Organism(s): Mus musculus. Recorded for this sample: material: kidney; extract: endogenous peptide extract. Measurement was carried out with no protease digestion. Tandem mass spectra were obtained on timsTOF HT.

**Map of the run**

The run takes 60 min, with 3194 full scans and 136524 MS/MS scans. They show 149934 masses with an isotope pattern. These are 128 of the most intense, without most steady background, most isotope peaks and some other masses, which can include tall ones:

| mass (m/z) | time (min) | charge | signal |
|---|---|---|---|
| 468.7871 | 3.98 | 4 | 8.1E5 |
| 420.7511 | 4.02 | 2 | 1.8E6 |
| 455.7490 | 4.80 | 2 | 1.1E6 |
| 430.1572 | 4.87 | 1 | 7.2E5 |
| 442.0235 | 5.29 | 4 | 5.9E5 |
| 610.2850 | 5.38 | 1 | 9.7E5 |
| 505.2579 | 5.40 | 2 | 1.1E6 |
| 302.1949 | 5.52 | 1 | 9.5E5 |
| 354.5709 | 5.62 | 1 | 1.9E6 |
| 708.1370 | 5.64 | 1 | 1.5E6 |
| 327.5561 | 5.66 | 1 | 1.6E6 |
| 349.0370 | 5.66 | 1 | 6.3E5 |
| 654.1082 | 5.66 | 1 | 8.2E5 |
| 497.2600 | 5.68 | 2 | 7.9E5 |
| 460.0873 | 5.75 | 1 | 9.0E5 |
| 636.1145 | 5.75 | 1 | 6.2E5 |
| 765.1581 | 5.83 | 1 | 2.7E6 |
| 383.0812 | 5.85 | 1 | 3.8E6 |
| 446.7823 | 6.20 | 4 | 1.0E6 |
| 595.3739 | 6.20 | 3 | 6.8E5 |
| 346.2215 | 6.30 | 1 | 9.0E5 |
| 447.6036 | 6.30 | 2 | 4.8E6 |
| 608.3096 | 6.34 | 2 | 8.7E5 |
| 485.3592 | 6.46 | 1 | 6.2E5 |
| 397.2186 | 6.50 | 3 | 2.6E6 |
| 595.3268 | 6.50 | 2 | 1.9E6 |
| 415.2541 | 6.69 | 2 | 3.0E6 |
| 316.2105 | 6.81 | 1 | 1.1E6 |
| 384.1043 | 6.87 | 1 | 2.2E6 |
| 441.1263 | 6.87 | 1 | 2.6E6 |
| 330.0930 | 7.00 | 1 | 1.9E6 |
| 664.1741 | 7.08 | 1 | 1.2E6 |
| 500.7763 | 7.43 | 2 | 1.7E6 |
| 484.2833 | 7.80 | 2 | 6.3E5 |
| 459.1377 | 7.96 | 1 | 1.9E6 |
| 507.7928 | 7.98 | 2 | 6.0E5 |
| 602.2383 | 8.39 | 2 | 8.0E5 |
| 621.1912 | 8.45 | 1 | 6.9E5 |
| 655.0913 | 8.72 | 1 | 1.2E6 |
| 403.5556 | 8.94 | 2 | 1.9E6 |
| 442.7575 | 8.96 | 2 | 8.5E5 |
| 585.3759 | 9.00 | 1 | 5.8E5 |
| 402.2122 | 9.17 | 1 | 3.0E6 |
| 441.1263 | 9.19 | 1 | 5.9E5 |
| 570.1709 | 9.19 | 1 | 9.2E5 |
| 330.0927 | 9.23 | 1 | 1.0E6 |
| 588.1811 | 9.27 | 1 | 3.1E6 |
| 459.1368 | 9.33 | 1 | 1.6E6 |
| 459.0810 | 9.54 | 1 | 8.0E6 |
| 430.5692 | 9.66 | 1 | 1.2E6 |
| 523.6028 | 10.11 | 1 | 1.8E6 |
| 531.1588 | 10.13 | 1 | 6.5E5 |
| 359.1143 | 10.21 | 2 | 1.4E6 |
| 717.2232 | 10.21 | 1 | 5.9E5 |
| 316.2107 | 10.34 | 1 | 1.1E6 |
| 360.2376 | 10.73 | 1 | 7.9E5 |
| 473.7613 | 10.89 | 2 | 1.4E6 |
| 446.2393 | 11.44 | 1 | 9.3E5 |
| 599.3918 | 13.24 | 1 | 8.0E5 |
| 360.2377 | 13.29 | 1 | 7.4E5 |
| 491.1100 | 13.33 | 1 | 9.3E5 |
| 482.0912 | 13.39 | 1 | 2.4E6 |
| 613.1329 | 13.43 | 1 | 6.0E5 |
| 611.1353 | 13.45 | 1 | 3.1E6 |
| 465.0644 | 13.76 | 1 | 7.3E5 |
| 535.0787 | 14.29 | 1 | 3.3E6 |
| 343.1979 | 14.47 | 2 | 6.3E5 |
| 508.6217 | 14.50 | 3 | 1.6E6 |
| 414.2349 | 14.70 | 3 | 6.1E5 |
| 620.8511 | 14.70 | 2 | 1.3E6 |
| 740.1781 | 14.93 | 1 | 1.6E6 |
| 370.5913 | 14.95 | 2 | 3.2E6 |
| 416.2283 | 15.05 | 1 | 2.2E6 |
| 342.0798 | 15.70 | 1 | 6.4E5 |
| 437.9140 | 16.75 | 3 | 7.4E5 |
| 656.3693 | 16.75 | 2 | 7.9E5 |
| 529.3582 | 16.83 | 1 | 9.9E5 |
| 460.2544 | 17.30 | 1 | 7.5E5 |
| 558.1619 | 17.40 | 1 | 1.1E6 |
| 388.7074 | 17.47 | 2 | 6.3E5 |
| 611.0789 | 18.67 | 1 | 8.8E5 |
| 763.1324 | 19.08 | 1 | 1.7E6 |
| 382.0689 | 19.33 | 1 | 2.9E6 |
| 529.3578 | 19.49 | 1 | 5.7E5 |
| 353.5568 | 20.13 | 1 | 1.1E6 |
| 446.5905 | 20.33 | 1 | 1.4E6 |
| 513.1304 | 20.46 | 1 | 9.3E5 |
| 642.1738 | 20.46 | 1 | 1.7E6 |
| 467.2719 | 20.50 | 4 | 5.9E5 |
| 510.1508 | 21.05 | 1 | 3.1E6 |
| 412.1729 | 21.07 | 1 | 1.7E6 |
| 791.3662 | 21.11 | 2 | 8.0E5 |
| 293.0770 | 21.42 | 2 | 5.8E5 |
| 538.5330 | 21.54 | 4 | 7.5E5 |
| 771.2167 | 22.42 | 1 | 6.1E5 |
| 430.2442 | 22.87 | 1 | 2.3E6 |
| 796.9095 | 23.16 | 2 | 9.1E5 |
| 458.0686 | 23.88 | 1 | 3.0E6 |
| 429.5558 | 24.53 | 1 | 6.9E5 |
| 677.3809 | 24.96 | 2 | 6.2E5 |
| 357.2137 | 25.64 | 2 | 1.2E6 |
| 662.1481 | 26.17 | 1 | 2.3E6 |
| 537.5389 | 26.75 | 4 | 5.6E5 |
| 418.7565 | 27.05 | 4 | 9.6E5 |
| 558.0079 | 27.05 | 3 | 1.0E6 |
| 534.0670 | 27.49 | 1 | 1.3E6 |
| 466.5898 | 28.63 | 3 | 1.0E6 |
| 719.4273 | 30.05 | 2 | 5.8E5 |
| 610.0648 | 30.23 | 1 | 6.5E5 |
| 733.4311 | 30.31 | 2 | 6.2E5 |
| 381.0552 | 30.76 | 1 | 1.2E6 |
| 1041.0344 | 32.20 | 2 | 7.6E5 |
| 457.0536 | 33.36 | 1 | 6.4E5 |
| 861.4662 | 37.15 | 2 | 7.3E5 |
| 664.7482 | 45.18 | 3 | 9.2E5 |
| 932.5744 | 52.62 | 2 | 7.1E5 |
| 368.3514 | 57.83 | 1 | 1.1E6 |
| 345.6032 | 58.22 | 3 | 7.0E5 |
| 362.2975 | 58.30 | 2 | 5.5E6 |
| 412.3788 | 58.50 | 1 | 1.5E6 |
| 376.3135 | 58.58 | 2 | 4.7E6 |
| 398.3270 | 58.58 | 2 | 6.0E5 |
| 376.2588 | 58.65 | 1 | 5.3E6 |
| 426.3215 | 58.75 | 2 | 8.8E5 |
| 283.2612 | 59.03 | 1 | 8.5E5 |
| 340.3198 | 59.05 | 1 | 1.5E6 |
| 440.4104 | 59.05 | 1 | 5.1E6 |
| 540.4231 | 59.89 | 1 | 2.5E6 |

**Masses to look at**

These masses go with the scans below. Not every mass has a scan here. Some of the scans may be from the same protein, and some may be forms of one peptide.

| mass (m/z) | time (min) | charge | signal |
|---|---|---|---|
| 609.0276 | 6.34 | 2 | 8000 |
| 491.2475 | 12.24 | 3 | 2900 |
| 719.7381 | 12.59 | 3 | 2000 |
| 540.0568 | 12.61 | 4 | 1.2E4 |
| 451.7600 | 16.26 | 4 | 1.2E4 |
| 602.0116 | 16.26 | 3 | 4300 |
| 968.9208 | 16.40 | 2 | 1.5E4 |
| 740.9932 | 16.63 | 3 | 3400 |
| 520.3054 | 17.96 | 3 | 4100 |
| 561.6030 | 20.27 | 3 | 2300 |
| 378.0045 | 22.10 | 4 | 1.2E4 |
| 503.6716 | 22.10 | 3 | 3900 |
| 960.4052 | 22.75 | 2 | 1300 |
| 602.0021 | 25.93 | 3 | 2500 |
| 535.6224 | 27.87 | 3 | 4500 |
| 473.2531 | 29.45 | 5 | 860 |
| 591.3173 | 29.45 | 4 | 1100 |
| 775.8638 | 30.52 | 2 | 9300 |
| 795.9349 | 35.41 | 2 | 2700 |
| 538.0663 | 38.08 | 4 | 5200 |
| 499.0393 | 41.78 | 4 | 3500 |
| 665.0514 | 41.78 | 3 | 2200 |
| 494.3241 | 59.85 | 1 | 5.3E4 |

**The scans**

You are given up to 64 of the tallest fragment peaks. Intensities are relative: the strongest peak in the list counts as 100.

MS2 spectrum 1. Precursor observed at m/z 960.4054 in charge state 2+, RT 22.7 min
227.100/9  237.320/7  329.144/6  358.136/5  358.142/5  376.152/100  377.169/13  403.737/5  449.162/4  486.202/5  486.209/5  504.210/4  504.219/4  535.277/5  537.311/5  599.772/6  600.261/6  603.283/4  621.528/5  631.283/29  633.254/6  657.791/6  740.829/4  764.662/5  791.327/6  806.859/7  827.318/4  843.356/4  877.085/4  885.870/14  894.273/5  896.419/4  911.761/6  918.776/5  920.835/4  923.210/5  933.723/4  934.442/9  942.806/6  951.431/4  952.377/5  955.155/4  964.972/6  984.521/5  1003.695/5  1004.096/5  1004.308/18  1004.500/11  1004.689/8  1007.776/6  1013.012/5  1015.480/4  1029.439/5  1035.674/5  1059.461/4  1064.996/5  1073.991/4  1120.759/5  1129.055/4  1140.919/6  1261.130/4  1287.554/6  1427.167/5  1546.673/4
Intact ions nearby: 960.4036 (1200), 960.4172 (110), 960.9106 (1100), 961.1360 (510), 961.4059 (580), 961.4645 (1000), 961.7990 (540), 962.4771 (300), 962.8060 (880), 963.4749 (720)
Suggested sequence: (-17.03)-QRFESPDSQASAEQPEM
Reliability: strong, 90%
Close rivals: none
From: Vacuolar protein sorting-associated protein 26A (Vps26a, P40336)
Peak labels: {"int. PE": 227.100, "int. AEQ": 329.144, "y3-H2O": 358.142, "y3": 376.152, "y4-H2O": 486.202, "y4": 504.210, "b11-NH3++": 600.261, "a5": 603.283, "b5": 631.283, "y5": 633.254, "y7": 791.327, "b7": 843.356, "b16++": 885.870, "b12": 1287.554}

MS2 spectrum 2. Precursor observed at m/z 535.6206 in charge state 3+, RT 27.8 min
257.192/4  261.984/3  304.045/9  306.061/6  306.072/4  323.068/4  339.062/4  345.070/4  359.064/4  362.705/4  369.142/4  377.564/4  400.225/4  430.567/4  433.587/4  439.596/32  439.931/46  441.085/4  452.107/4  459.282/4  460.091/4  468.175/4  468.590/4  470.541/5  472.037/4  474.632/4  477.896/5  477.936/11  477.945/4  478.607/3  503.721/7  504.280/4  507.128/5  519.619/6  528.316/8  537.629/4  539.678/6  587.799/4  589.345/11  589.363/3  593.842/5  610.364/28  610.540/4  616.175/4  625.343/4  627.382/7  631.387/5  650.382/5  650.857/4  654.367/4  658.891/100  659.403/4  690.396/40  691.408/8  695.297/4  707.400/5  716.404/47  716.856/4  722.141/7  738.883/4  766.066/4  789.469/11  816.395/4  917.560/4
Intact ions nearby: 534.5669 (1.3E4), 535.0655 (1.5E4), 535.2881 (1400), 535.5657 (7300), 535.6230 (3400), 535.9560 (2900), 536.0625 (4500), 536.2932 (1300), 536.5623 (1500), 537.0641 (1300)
Suggested sequence: (+42.01)-MDPSSKKVTGRLML
Reliability: very strong, 99%
Close rivals: none
From: Solute carrier family 2, facilitated glucose transporter member 1 (Slc2a1, P17809)
Peak labels: {"y12+++": 439.596, "y12+++ iso1": 439.931, "y8++": 459.282, "y13+++": 477.936, "int. PSSKK": 528.316, "y5": 589.345, "y11++": 610.364, "int. PSSKKV": 627.382, "y12-NH3++": 650.382, "y12++": 658.891, "y6": 690.396, "y13-H2O++": 707.400, "y13++": 716.404, "y7": 789.469, "b7": 816.395, "y8": 917.560}

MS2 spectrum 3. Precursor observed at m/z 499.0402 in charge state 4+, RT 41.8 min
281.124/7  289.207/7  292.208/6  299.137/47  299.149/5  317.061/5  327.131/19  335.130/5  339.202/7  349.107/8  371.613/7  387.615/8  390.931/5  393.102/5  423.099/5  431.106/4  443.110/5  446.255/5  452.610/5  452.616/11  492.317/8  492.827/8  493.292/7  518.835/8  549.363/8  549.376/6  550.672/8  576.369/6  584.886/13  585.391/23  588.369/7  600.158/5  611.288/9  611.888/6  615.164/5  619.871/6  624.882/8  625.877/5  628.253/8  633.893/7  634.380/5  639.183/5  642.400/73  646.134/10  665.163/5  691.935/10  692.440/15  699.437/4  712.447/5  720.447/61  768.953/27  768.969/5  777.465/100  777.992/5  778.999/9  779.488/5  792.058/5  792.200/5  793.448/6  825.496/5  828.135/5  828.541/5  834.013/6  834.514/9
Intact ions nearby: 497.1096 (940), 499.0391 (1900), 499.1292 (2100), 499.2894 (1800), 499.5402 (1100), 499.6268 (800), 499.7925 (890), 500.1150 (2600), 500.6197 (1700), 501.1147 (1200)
Suggested sequence: YYLNGVDALRLKLWLR
Reliability: very strong, 99%
Close rivals: none
From: N-alpha-acetyltransferase 30 (Naa30, Q8CES0)
Peak labels: {"a2": 299.137, "b2": 327.131, "y7++": 492.827, "y8++": 549.363, "y9-NH3++": 576.369, "y9++": 584.886, "b5": 611.288, "y10-NH3++": 633.893, "y10++": 642.400, "y11++": 691.935, "y11++ iso1": 692.440, "y12++": 720.447, "y13-NH3++": 768.953, "y13++": 777.465, "y14-NH3++": 825.496, "y6": 828.541, "y14++": 834.013, "y14++ iso1": 834.514}

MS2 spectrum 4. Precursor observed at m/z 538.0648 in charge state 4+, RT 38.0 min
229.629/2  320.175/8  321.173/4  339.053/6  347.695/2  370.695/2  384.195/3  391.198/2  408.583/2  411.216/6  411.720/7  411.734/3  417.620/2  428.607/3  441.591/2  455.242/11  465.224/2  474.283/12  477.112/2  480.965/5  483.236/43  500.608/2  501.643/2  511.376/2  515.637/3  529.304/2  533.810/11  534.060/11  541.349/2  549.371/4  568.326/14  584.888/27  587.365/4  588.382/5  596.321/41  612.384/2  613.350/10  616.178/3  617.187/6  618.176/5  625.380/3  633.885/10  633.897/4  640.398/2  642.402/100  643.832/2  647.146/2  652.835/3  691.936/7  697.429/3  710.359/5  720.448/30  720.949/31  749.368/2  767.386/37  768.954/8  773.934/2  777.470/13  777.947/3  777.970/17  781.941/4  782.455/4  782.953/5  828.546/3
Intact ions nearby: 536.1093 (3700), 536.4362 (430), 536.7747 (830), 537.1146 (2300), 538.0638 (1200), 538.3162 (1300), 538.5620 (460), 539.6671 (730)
Compared with scan 3, this peptide measures about 156.10 Da heavier. The peaks in common include that scan's y6, y8++, y9++, y10++, y11++, y12++ and y13++. Shifted by that mass: that scan's b2 to 483.236 (b3 here), b5 to 767.386 (b6 here).
Suggested sequence: RYYLNGVDALRLKLWLR
Reliability: very strong, 99%
Close rivals: none
From: N-alpha-acetyltransferase 30 (Naa30, Q8CES0)
Peak labels: {"b2": 320.175, "b6++": 384.195, "int. YLN": 391.198, "y10+++": 428.607, "a3": 455.242, "b3-H2O": 465.224, "y3": 474.283, "b3": 483.236, "int. LRLK": 511.376, "precursor-NH3++++": 533.810, "precursor-NH3++++ iso1": 534.060, "int. LKLW": 541.349, "y8++": 549.371, "a4": 568.326, "y9++": 584.888, "y4": 587.365, "b4": 596.321, "y10-NH3++": 633.885, "y10++": 642.402, "y11++": 691.936, "b5": 710.359, "y12++": 720.448, "y12++ iso1": 720.949, "b6-H2O": 749.368, "b6": 767.386, "y13-NH3++": 768.954, "y13++": 777.470, "y13++ iso1": 777.970, "b13++": 781.941, "y6": 828.546}

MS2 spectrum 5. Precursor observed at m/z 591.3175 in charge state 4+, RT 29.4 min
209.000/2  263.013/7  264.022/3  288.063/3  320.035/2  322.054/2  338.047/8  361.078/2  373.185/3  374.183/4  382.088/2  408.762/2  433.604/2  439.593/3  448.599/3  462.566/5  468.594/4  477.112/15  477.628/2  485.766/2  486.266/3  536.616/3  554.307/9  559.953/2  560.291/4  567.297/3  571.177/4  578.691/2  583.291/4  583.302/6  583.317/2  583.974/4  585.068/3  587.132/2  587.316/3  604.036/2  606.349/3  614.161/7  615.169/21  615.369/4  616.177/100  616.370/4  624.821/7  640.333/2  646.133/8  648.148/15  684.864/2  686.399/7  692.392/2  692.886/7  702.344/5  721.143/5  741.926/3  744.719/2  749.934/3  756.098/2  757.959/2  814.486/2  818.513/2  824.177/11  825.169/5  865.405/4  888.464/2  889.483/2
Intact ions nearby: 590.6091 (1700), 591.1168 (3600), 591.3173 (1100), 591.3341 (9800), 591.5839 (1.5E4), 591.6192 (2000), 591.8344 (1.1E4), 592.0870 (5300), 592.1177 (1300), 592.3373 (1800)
Suggested sequence: RTDLTDYLNRHYKAPRMVL
Reliability: very strong, 99%
Close rivals: none
From: Cytochrome b-c1 complex subunit 1, mitochondrial (Uqcrc1, Q9CZ13)
Peak labels: {"b3": 373.185, "b11+++": 462.566, "b4": 486.266, "y13+++": 554.307, "b14+++": 583.302, "b5": 587.316, "y5": 615.369, "b10++": 624.821, "y6": 686.399, "y11++": 692.886, "b6": 702.344, "y7": 814.486, "b7": 865.405, "y14++": 888.464}

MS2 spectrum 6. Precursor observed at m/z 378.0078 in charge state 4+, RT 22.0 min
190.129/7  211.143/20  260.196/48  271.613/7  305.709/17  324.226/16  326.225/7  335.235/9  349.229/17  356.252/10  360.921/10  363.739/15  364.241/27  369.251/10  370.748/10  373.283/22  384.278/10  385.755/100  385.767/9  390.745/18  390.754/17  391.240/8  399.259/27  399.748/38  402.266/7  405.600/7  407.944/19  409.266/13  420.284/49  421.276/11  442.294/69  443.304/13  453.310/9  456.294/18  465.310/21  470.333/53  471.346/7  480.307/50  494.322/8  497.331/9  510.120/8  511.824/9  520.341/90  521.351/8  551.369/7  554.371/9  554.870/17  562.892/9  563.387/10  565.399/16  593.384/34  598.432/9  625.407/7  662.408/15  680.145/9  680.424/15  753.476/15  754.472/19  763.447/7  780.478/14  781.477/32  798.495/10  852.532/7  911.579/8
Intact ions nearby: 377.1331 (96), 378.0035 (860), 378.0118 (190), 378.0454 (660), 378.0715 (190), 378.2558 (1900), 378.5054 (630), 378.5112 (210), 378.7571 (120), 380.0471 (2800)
Suggested sequence: RLRALSTLKPLLK
Reliability: very strong, 99%
Close rivals: none
From: Pyridine nucleotide-disulfide oxidoreductase domain-containing protein 2 (Pyroxd2, Q3U4I7)
Peak labels: {"int. PL": 211.143, "y2": 260.196, "b5++": 305.709, "int. PLL": 324.226, "b6++": 349.229, "y3-NH3": 356.252, "y3": 373.283, "b7-H2O++": 390.745, "b7-NH3++": 391.240, "b7++": 399.748, "b3-NH3": 409.266, "y4-NH3": 453.310, "b8++": 456.294, "y4": 470.333, "b4-NH3": 480.307, "b4": 497.331, "b9-NH3++": 511.824, "b9++": 520.341, "b5-NH3": 593.384, "y5": 598.432, "b11++": 625.407, "b6-NH3": 680.424, "b7-H2O": 780.478, "b7-NH3": 781.477, "b7": 798.495, "b8": 911.579}

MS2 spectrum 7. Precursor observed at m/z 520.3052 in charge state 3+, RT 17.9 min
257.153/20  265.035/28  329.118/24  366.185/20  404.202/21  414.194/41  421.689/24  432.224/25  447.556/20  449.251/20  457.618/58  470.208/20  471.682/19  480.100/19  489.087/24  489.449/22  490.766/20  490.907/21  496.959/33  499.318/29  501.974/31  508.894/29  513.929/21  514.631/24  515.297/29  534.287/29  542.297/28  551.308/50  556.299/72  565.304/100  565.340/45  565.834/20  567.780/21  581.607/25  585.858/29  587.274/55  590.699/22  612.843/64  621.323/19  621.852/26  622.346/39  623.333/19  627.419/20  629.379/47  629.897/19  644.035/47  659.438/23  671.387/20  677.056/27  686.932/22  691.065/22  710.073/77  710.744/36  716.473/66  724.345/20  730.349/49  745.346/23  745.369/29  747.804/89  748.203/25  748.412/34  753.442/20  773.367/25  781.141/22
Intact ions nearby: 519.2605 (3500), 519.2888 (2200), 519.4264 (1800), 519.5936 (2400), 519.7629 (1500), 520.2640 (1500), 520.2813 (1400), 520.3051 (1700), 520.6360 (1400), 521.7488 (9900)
Suggested sequence: GMLKGENLGKTIVKA
Reliability: very strong, 99%
Close rivals: none
From: Prostaglandin reductase 1 (Ptgr1, Q91YR9)
Peak labels: {"y13+++": 457.618, "precursor-NH3+++": 514.631, "b11-H2O++": 556.299, "b11++": 565.304, "y11++": 565.340, "b12-H2O++": 612.843, "b12++": 621.852, "y12++": 629.379, "y6": 659.438, "b13++": 671.387, "y7": 716.473, "b7": 730.349}

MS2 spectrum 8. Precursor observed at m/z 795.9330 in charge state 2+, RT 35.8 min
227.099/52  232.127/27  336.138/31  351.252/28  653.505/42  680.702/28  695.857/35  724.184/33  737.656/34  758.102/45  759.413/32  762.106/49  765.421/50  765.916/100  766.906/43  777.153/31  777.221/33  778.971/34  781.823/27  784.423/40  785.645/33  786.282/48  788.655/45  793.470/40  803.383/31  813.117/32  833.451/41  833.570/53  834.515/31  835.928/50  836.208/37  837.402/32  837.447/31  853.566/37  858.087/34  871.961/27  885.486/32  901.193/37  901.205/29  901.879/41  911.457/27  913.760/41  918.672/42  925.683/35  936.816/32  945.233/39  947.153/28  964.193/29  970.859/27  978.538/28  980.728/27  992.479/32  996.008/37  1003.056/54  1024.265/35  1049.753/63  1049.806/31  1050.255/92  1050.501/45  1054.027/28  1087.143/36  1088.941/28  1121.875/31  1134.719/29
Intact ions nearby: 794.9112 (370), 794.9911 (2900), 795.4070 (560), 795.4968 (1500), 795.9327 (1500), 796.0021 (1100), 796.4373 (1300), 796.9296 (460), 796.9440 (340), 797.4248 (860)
Suggested sequence: no peptide assigned

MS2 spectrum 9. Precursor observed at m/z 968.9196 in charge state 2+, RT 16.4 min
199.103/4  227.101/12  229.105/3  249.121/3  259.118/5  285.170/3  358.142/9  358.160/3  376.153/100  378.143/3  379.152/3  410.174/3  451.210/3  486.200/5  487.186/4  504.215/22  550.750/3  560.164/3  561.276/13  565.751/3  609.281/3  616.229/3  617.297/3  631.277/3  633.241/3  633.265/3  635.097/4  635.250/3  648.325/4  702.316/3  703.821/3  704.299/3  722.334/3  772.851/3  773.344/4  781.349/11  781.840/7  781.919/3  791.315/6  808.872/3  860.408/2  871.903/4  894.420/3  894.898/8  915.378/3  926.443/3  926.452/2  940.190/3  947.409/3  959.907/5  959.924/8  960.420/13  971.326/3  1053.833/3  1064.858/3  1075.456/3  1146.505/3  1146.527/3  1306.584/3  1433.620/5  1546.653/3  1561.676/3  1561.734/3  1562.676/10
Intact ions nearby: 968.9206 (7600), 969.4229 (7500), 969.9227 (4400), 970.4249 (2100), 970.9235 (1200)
Relative to scan 1, this peptide measures about 17.03 Da heavier. The peaks in common include that scan's y3, y4, y5 and y7.
Suggested sequence: QRFESPDSQASAEQPEM
Reliability: very strong, 99%
Close rivals: none
From: Vacuolar protein sorting-associated protein 26A (Vps26a, P40336)
Peak labels: {"int. PE": 227.101, "b2": 285.170, "y3-H2O": 358.142, "y3": 376.153, "y4-H2O": 486.200, "y4-NH3": 487.186, "y4": 504.215, "b4": 561.276, "y5-NH3": 616.229, "b5-NH3": 631.277, "y5": 633.265, "y6": 704.299, "b14++": 781.349, "y7": 791.315, "b8": 947.409, "precursor-H2O++": 959.907, "precursor-NH3++": 960.420, "b10": 1146.527, "b13": 1433.620, "b14": 1561.676}

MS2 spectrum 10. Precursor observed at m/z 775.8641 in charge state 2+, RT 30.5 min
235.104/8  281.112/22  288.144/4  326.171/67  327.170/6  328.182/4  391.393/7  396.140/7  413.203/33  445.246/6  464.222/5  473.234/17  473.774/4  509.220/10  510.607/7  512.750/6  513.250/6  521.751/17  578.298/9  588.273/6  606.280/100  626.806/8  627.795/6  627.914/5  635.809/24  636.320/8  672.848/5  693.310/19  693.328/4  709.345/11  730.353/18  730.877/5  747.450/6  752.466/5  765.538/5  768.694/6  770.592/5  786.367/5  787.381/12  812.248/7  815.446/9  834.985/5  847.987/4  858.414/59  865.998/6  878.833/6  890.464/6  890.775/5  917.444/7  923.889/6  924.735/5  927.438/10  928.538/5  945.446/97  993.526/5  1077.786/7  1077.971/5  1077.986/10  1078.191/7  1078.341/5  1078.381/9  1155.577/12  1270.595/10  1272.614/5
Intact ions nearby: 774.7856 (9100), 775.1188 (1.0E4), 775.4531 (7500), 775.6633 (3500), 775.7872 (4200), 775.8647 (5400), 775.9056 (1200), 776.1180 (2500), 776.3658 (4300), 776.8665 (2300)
Suggested sequence: ALMREEGASPLDFD
Reliability: very strong, 99%
Close rivals: none
From: Vesicle-fusing ATPase (Nsf, P46460)
Peak labels: {"y2": 281.112, "int. PLD": 326.171, "y3": 396.140, "int. SPLD": 413.203, "b9-H2O++": 464.222, "b9++": 473.234, "y4": 509.220, "b10-H2O++": 512.750, "b10-NH3++": 513.250, "b10++": 521.751, "b11++": 578.298, "y5-H2O": 588.273, "y5": 606.280, "b12-H2O++": 626.806, "b12++": 635.809, "y6": 693.310, "b13++": 709.345, "b6": 730.353, "b7": 787.381, "b8": 858.414, "b9-H2O": 927.438, "b9": 945.446, "b11": 1155.577, "b12": 1270.595}

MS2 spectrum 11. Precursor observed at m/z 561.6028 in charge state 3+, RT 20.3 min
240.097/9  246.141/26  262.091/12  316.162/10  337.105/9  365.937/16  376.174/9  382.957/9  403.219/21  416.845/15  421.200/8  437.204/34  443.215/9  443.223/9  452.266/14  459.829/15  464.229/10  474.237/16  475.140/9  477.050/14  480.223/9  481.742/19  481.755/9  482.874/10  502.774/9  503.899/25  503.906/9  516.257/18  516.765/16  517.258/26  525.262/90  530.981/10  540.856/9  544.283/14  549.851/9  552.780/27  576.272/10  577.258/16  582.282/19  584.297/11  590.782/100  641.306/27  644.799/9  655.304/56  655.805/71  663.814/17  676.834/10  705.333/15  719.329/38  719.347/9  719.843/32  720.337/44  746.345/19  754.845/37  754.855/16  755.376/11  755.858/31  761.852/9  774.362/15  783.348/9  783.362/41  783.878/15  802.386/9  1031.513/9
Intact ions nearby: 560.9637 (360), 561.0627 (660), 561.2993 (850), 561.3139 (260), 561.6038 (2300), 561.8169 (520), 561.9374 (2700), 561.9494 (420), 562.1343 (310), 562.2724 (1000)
Suggested sequence: HKHPEVSFSMEQAGV
Reliability: very strong, 99%
Close rivals: none
From: Serine/threonine-protein kinase SIK3 (Sik3, Q6P4S6)
Peak labels: {"y3": 246.141, "b3": 403.219, "b8++": 481.742, "b9-H2O++": 516.257, "b9++": 525.262, "b10++": 590.782, "b11++": 655.304, "b11++ iso1": 655.805, "b12++": 719.329, "b13-NH3++": 746.345, "b13++": 754.855, "b14-H2O++": 774.362, "b14++": 783.362, "b9-H2O": 1031.513}

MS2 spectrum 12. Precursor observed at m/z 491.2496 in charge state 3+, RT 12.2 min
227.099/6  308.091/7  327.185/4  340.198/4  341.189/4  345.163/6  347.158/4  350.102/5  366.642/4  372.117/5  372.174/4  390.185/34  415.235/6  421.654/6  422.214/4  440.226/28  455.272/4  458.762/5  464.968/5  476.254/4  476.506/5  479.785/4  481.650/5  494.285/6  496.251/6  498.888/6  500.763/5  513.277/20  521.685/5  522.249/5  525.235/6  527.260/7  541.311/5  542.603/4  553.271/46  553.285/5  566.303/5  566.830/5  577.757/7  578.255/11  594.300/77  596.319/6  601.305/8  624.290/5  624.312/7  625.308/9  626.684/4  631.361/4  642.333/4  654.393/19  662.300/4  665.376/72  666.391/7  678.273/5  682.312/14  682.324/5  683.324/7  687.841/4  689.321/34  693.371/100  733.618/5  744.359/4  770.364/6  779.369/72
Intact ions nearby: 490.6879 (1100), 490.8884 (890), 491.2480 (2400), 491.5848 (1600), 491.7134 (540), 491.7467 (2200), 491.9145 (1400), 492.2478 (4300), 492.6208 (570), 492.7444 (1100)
Suggested sequence: REPGPGVPEGPSGVH
Reliability: strong, 90%
Close rivals: none
From: Thyroid receptor-interacting protein 6 (Trip6, Q9Z1Y4)
Peak labels: {"y8++": 390.185, "b4-H2O": 422.214, "b4": 440.226, "y5": 496.251, "y6": 553.271, "a6": 566.303, "b6": 594.300, "a7": 665.376, "y7": 682.312, "b7": 693.371, "y8": 779.369}

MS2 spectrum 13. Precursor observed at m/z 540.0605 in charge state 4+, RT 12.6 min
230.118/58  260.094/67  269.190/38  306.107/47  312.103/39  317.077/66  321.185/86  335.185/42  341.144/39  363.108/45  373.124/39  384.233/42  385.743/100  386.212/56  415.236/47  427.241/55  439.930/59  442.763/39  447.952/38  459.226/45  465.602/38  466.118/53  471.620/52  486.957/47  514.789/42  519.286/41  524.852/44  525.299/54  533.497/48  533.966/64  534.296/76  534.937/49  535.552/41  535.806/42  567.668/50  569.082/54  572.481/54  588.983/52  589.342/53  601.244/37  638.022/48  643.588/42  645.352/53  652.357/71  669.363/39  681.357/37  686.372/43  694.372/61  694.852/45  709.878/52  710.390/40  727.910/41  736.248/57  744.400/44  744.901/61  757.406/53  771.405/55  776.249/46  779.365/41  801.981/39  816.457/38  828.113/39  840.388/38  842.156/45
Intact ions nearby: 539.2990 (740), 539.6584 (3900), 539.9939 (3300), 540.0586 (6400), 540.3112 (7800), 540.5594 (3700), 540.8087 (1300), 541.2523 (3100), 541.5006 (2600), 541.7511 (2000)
Suggested sequence: GSRTGPLSGKKFGNPGEKLVK
Reliability: strong, 90%
Close rivals: none
From: Probable ATP-dependent RNA helicase DDX5 (Ddx5, Q61656)
Peak labels: {"b5++": 230.118, "b7++": 335.185, "y7++": 385.743, "y8++": 442.763, "b5": 459.226, "precursor-H2O++++": 535.552, "precursor-NH3++++": 535.806, "b19+++": 638.022, "b7": 669.363, "b14++": 694.372, "b16++": 771.405}

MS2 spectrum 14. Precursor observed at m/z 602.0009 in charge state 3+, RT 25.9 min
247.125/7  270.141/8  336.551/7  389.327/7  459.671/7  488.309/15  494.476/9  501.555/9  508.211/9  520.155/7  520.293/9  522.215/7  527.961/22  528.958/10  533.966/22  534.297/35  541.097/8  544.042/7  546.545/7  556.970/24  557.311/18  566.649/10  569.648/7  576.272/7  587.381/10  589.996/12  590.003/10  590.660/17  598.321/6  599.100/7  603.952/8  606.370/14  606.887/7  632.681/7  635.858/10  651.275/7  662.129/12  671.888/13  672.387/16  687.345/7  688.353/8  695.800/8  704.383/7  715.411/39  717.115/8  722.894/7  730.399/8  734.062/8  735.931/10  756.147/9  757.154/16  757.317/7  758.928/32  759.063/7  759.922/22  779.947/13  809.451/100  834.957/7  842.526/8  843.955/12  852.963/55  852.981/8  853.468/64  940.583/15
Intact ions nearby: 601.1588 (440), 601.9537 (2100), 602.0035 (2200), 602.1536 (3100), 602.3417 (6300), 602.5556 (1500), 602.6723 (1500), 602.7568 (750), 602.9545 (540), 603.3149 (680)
Suggested sequence: VSTSSMGTLPKQVKIVE
Reliability: very strong, 99%
Close rivals: none
From: Hydroxymethylglutaryl-CoA lyase, mitochondrial (Hmgcl, P38060)
Peak labels: {"y2": 247.125, "b3-H2O": 270.141, "y4": 488.309, "y5": 587.381, "y11++": 606.370, "y12++": 671.888, "y12++ iso1": 672.387, "y13++": 715.411, "b14++": 722.894, "y14++": 758.928, "y15++": 809.451, "y16-H2O++": 843.955, "y16++": 852.963, "y16++ iso1": 853.468, "y8": 940.583}

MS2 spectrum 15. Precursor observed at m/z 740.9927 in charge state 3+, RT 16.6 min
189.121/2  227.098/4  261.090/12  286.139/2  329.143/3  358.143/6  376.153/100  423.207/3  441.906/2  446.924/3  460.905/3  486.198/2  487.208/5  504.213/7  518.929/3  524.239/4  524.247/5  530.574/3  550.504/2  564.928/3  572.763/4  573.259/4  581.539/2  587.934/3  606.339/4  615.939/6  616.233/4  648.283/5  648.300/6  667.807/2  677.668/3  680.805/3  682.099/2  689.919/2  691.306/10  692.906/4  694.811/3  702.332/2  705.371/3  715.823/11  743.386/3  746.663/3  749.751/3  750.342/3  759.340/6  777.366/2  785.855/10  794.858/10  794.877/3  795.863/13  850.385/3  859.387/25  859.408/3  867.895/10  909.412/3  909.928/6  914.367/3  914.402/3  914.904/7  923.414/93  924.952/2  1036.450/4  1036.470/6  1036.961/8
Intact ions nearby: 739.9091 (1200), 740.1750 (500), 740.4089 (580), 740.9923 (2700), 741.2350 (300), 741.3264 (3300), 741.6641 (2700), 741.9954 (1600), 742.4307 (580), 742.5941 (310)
Compared with scan 9, this peptide measures about 284.13 Da heavier. Recurring here: scan 9's y3 and y4. Shifted by that mass, divided by the ion's charge: that scan's b14++ to 923.414 (b16++ here).
Suggested sequence: FHQRFESPDSQASAEQPEM
Reliability: strong, 90%
Close rivals: none
From: Vacuolar protein sorting-associated protein 26A (Vps26a, P40336)
Peak labels: {"y2-H2O": 261.090, "y3-H2O": 358.143, "y3": 376.153, "b6++": 423.207, "y4-H2O": 486.198, "y4": 504.213, "b9++": 572.763, "y5-NH3": 616.233, "b12++": 715.823, "b13-H2O++": 750.342, "b13++": 759.340, "b14-H2O++": 785.855, "b14++": 794.858, "b15-H2O++": 850.385, "b15++": 859.387, "b16-H2O++": 914.402, "b16-NH3++": 914.904, "b16++": 923.414, "b18++": 1036.450}

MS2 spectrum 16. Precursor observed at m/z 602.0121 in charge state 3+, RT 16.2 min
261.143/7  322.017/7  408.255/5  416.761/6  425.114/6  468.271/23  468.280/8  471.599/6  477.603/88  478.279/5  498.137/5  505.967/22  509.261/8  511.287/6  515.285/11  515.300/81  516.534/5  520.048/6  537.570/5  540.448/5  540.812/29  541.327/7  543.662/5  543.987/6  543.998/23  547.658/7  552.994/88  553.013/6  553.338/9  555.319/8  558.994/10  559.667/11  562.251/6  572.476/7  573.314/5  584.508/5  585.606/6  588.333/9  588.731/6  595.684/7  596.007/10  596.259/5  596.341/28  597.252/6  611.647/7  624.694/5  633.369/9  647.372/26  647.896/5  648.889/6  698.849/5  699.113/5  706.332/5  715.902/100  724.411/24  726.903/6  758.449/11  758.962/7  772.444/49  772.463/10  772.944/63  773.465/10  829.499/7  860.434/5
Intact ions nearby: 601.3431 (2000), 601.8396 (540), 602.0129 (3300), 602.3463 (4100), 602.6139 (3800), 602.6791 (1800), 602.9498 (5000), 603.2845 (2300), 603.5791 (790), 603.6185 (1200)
Suggested sequence: PVRKQDTQRALHLLE
Reliability: strong, 90%
Close rivals: none
From: Disks large homolog 1 (Dlg1, Q811D0)
Peak labels: {"y2": 261.143, "y4": 511.287, "y9++": 540.812, "b9++": 555.319, "precursor-H2O+++": 596.007, "precursor-NH3+++": 596.341, "b11++": 647.372, "b12++": 715.902, "b6": 724.411, "b13++": 772.444, "b13++ iso1": 772.944}

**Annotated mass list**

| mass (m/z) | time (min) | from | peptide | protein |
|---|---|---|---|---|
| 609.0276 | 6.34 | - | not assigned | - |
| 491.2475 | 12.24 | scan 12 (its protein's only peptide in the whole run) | REPGPGVPEGPSGVH | Trip6 (rests on one peptide) |
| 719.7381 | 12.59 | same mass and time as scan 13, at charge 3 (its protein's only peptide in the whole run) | GSRTGPLSGKKFGNPGEKLVK | Ddx5 (rests on one peptide) |
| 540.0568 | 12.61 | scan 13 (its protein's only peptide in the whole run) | GSRTGPLSGKKFGNPGEKLVK | Ddx5 (rests on one peptide) |
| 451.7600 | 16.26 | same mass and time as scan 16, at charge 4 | PVRKQDTQRALHLLE | Dlg1 |
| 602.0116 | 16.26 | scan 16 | PVRKQDTQRALHLLE | Dlg1 |
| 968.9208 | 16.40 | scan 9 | QRFESPDSQASAEQPEM | Vps26a |
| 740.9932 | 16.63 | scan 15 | FHQRFESPDSQASAEQPEM | Vps26a |
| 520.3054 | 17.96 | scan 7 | GMLKGENLGKTIVKA | Ptgr1 |
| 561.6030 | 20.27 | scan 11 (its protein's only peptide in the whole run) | HKHPEVSFSMEQAGV | Sik3 (rests on one peptide) |
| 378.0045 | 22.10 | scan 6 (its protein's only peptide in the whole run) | RLRALSTLKPLLK | Pyroxd2 (rests on one peptide) |
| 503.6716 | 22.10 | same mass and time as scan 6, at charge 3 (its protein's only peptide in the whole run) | RLRALSTLKPLLK | Pyroxd2 (rests on one peptide) |
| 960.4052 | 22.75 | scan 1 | (-17.03)-QRFESPDSQASAEQPEM | Vps26a |
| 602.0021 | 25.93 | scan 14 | VSTSSMGTLPKQVKIVE | Hmgcl |
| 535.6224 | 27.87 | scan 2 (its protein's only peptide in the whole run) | (+42.01)-MDPSSKKVTGRLML | Slc2a1 (rests on one peptide) |
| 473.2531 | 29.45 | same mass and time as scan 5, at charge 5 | RTDLTDYLNRHYKAPRMVL | Uqcrc1 |
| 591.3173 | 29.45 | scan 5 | RTDLTDYLNRHYKAPRMVL | Uqcrc1 |
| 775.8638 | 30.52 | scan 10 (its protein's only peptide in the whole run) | ALMREEGASPLDFD | Nsf (rests on one peptide) |
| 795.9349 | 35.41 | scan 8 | not assigned | - |
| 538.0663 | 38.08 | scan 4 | RYYLNGVDALRLKLWLR | Naa30 |
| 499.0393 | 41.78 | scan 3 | YYLNGVDALRLKLWLR | Naa30 |
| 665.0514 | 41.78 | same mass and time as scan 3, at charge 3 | YYLNGVDALRLKLWLR | Naa30 |
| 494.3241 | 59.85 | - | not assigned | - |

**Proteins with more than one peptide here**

- Scans 1, 9 and 15: 2 peptides of Vacuolar protein sorting-associated protein 26A (Vps26a, P40336). These scans cover residues 309-327 of its 327 residues.
- Scans 3 and 4: 2 peptides of N-alpha-acetyltransferase 30 (Naa30, Q8CES0). These scans cover residues 348-364 of its 364 residues.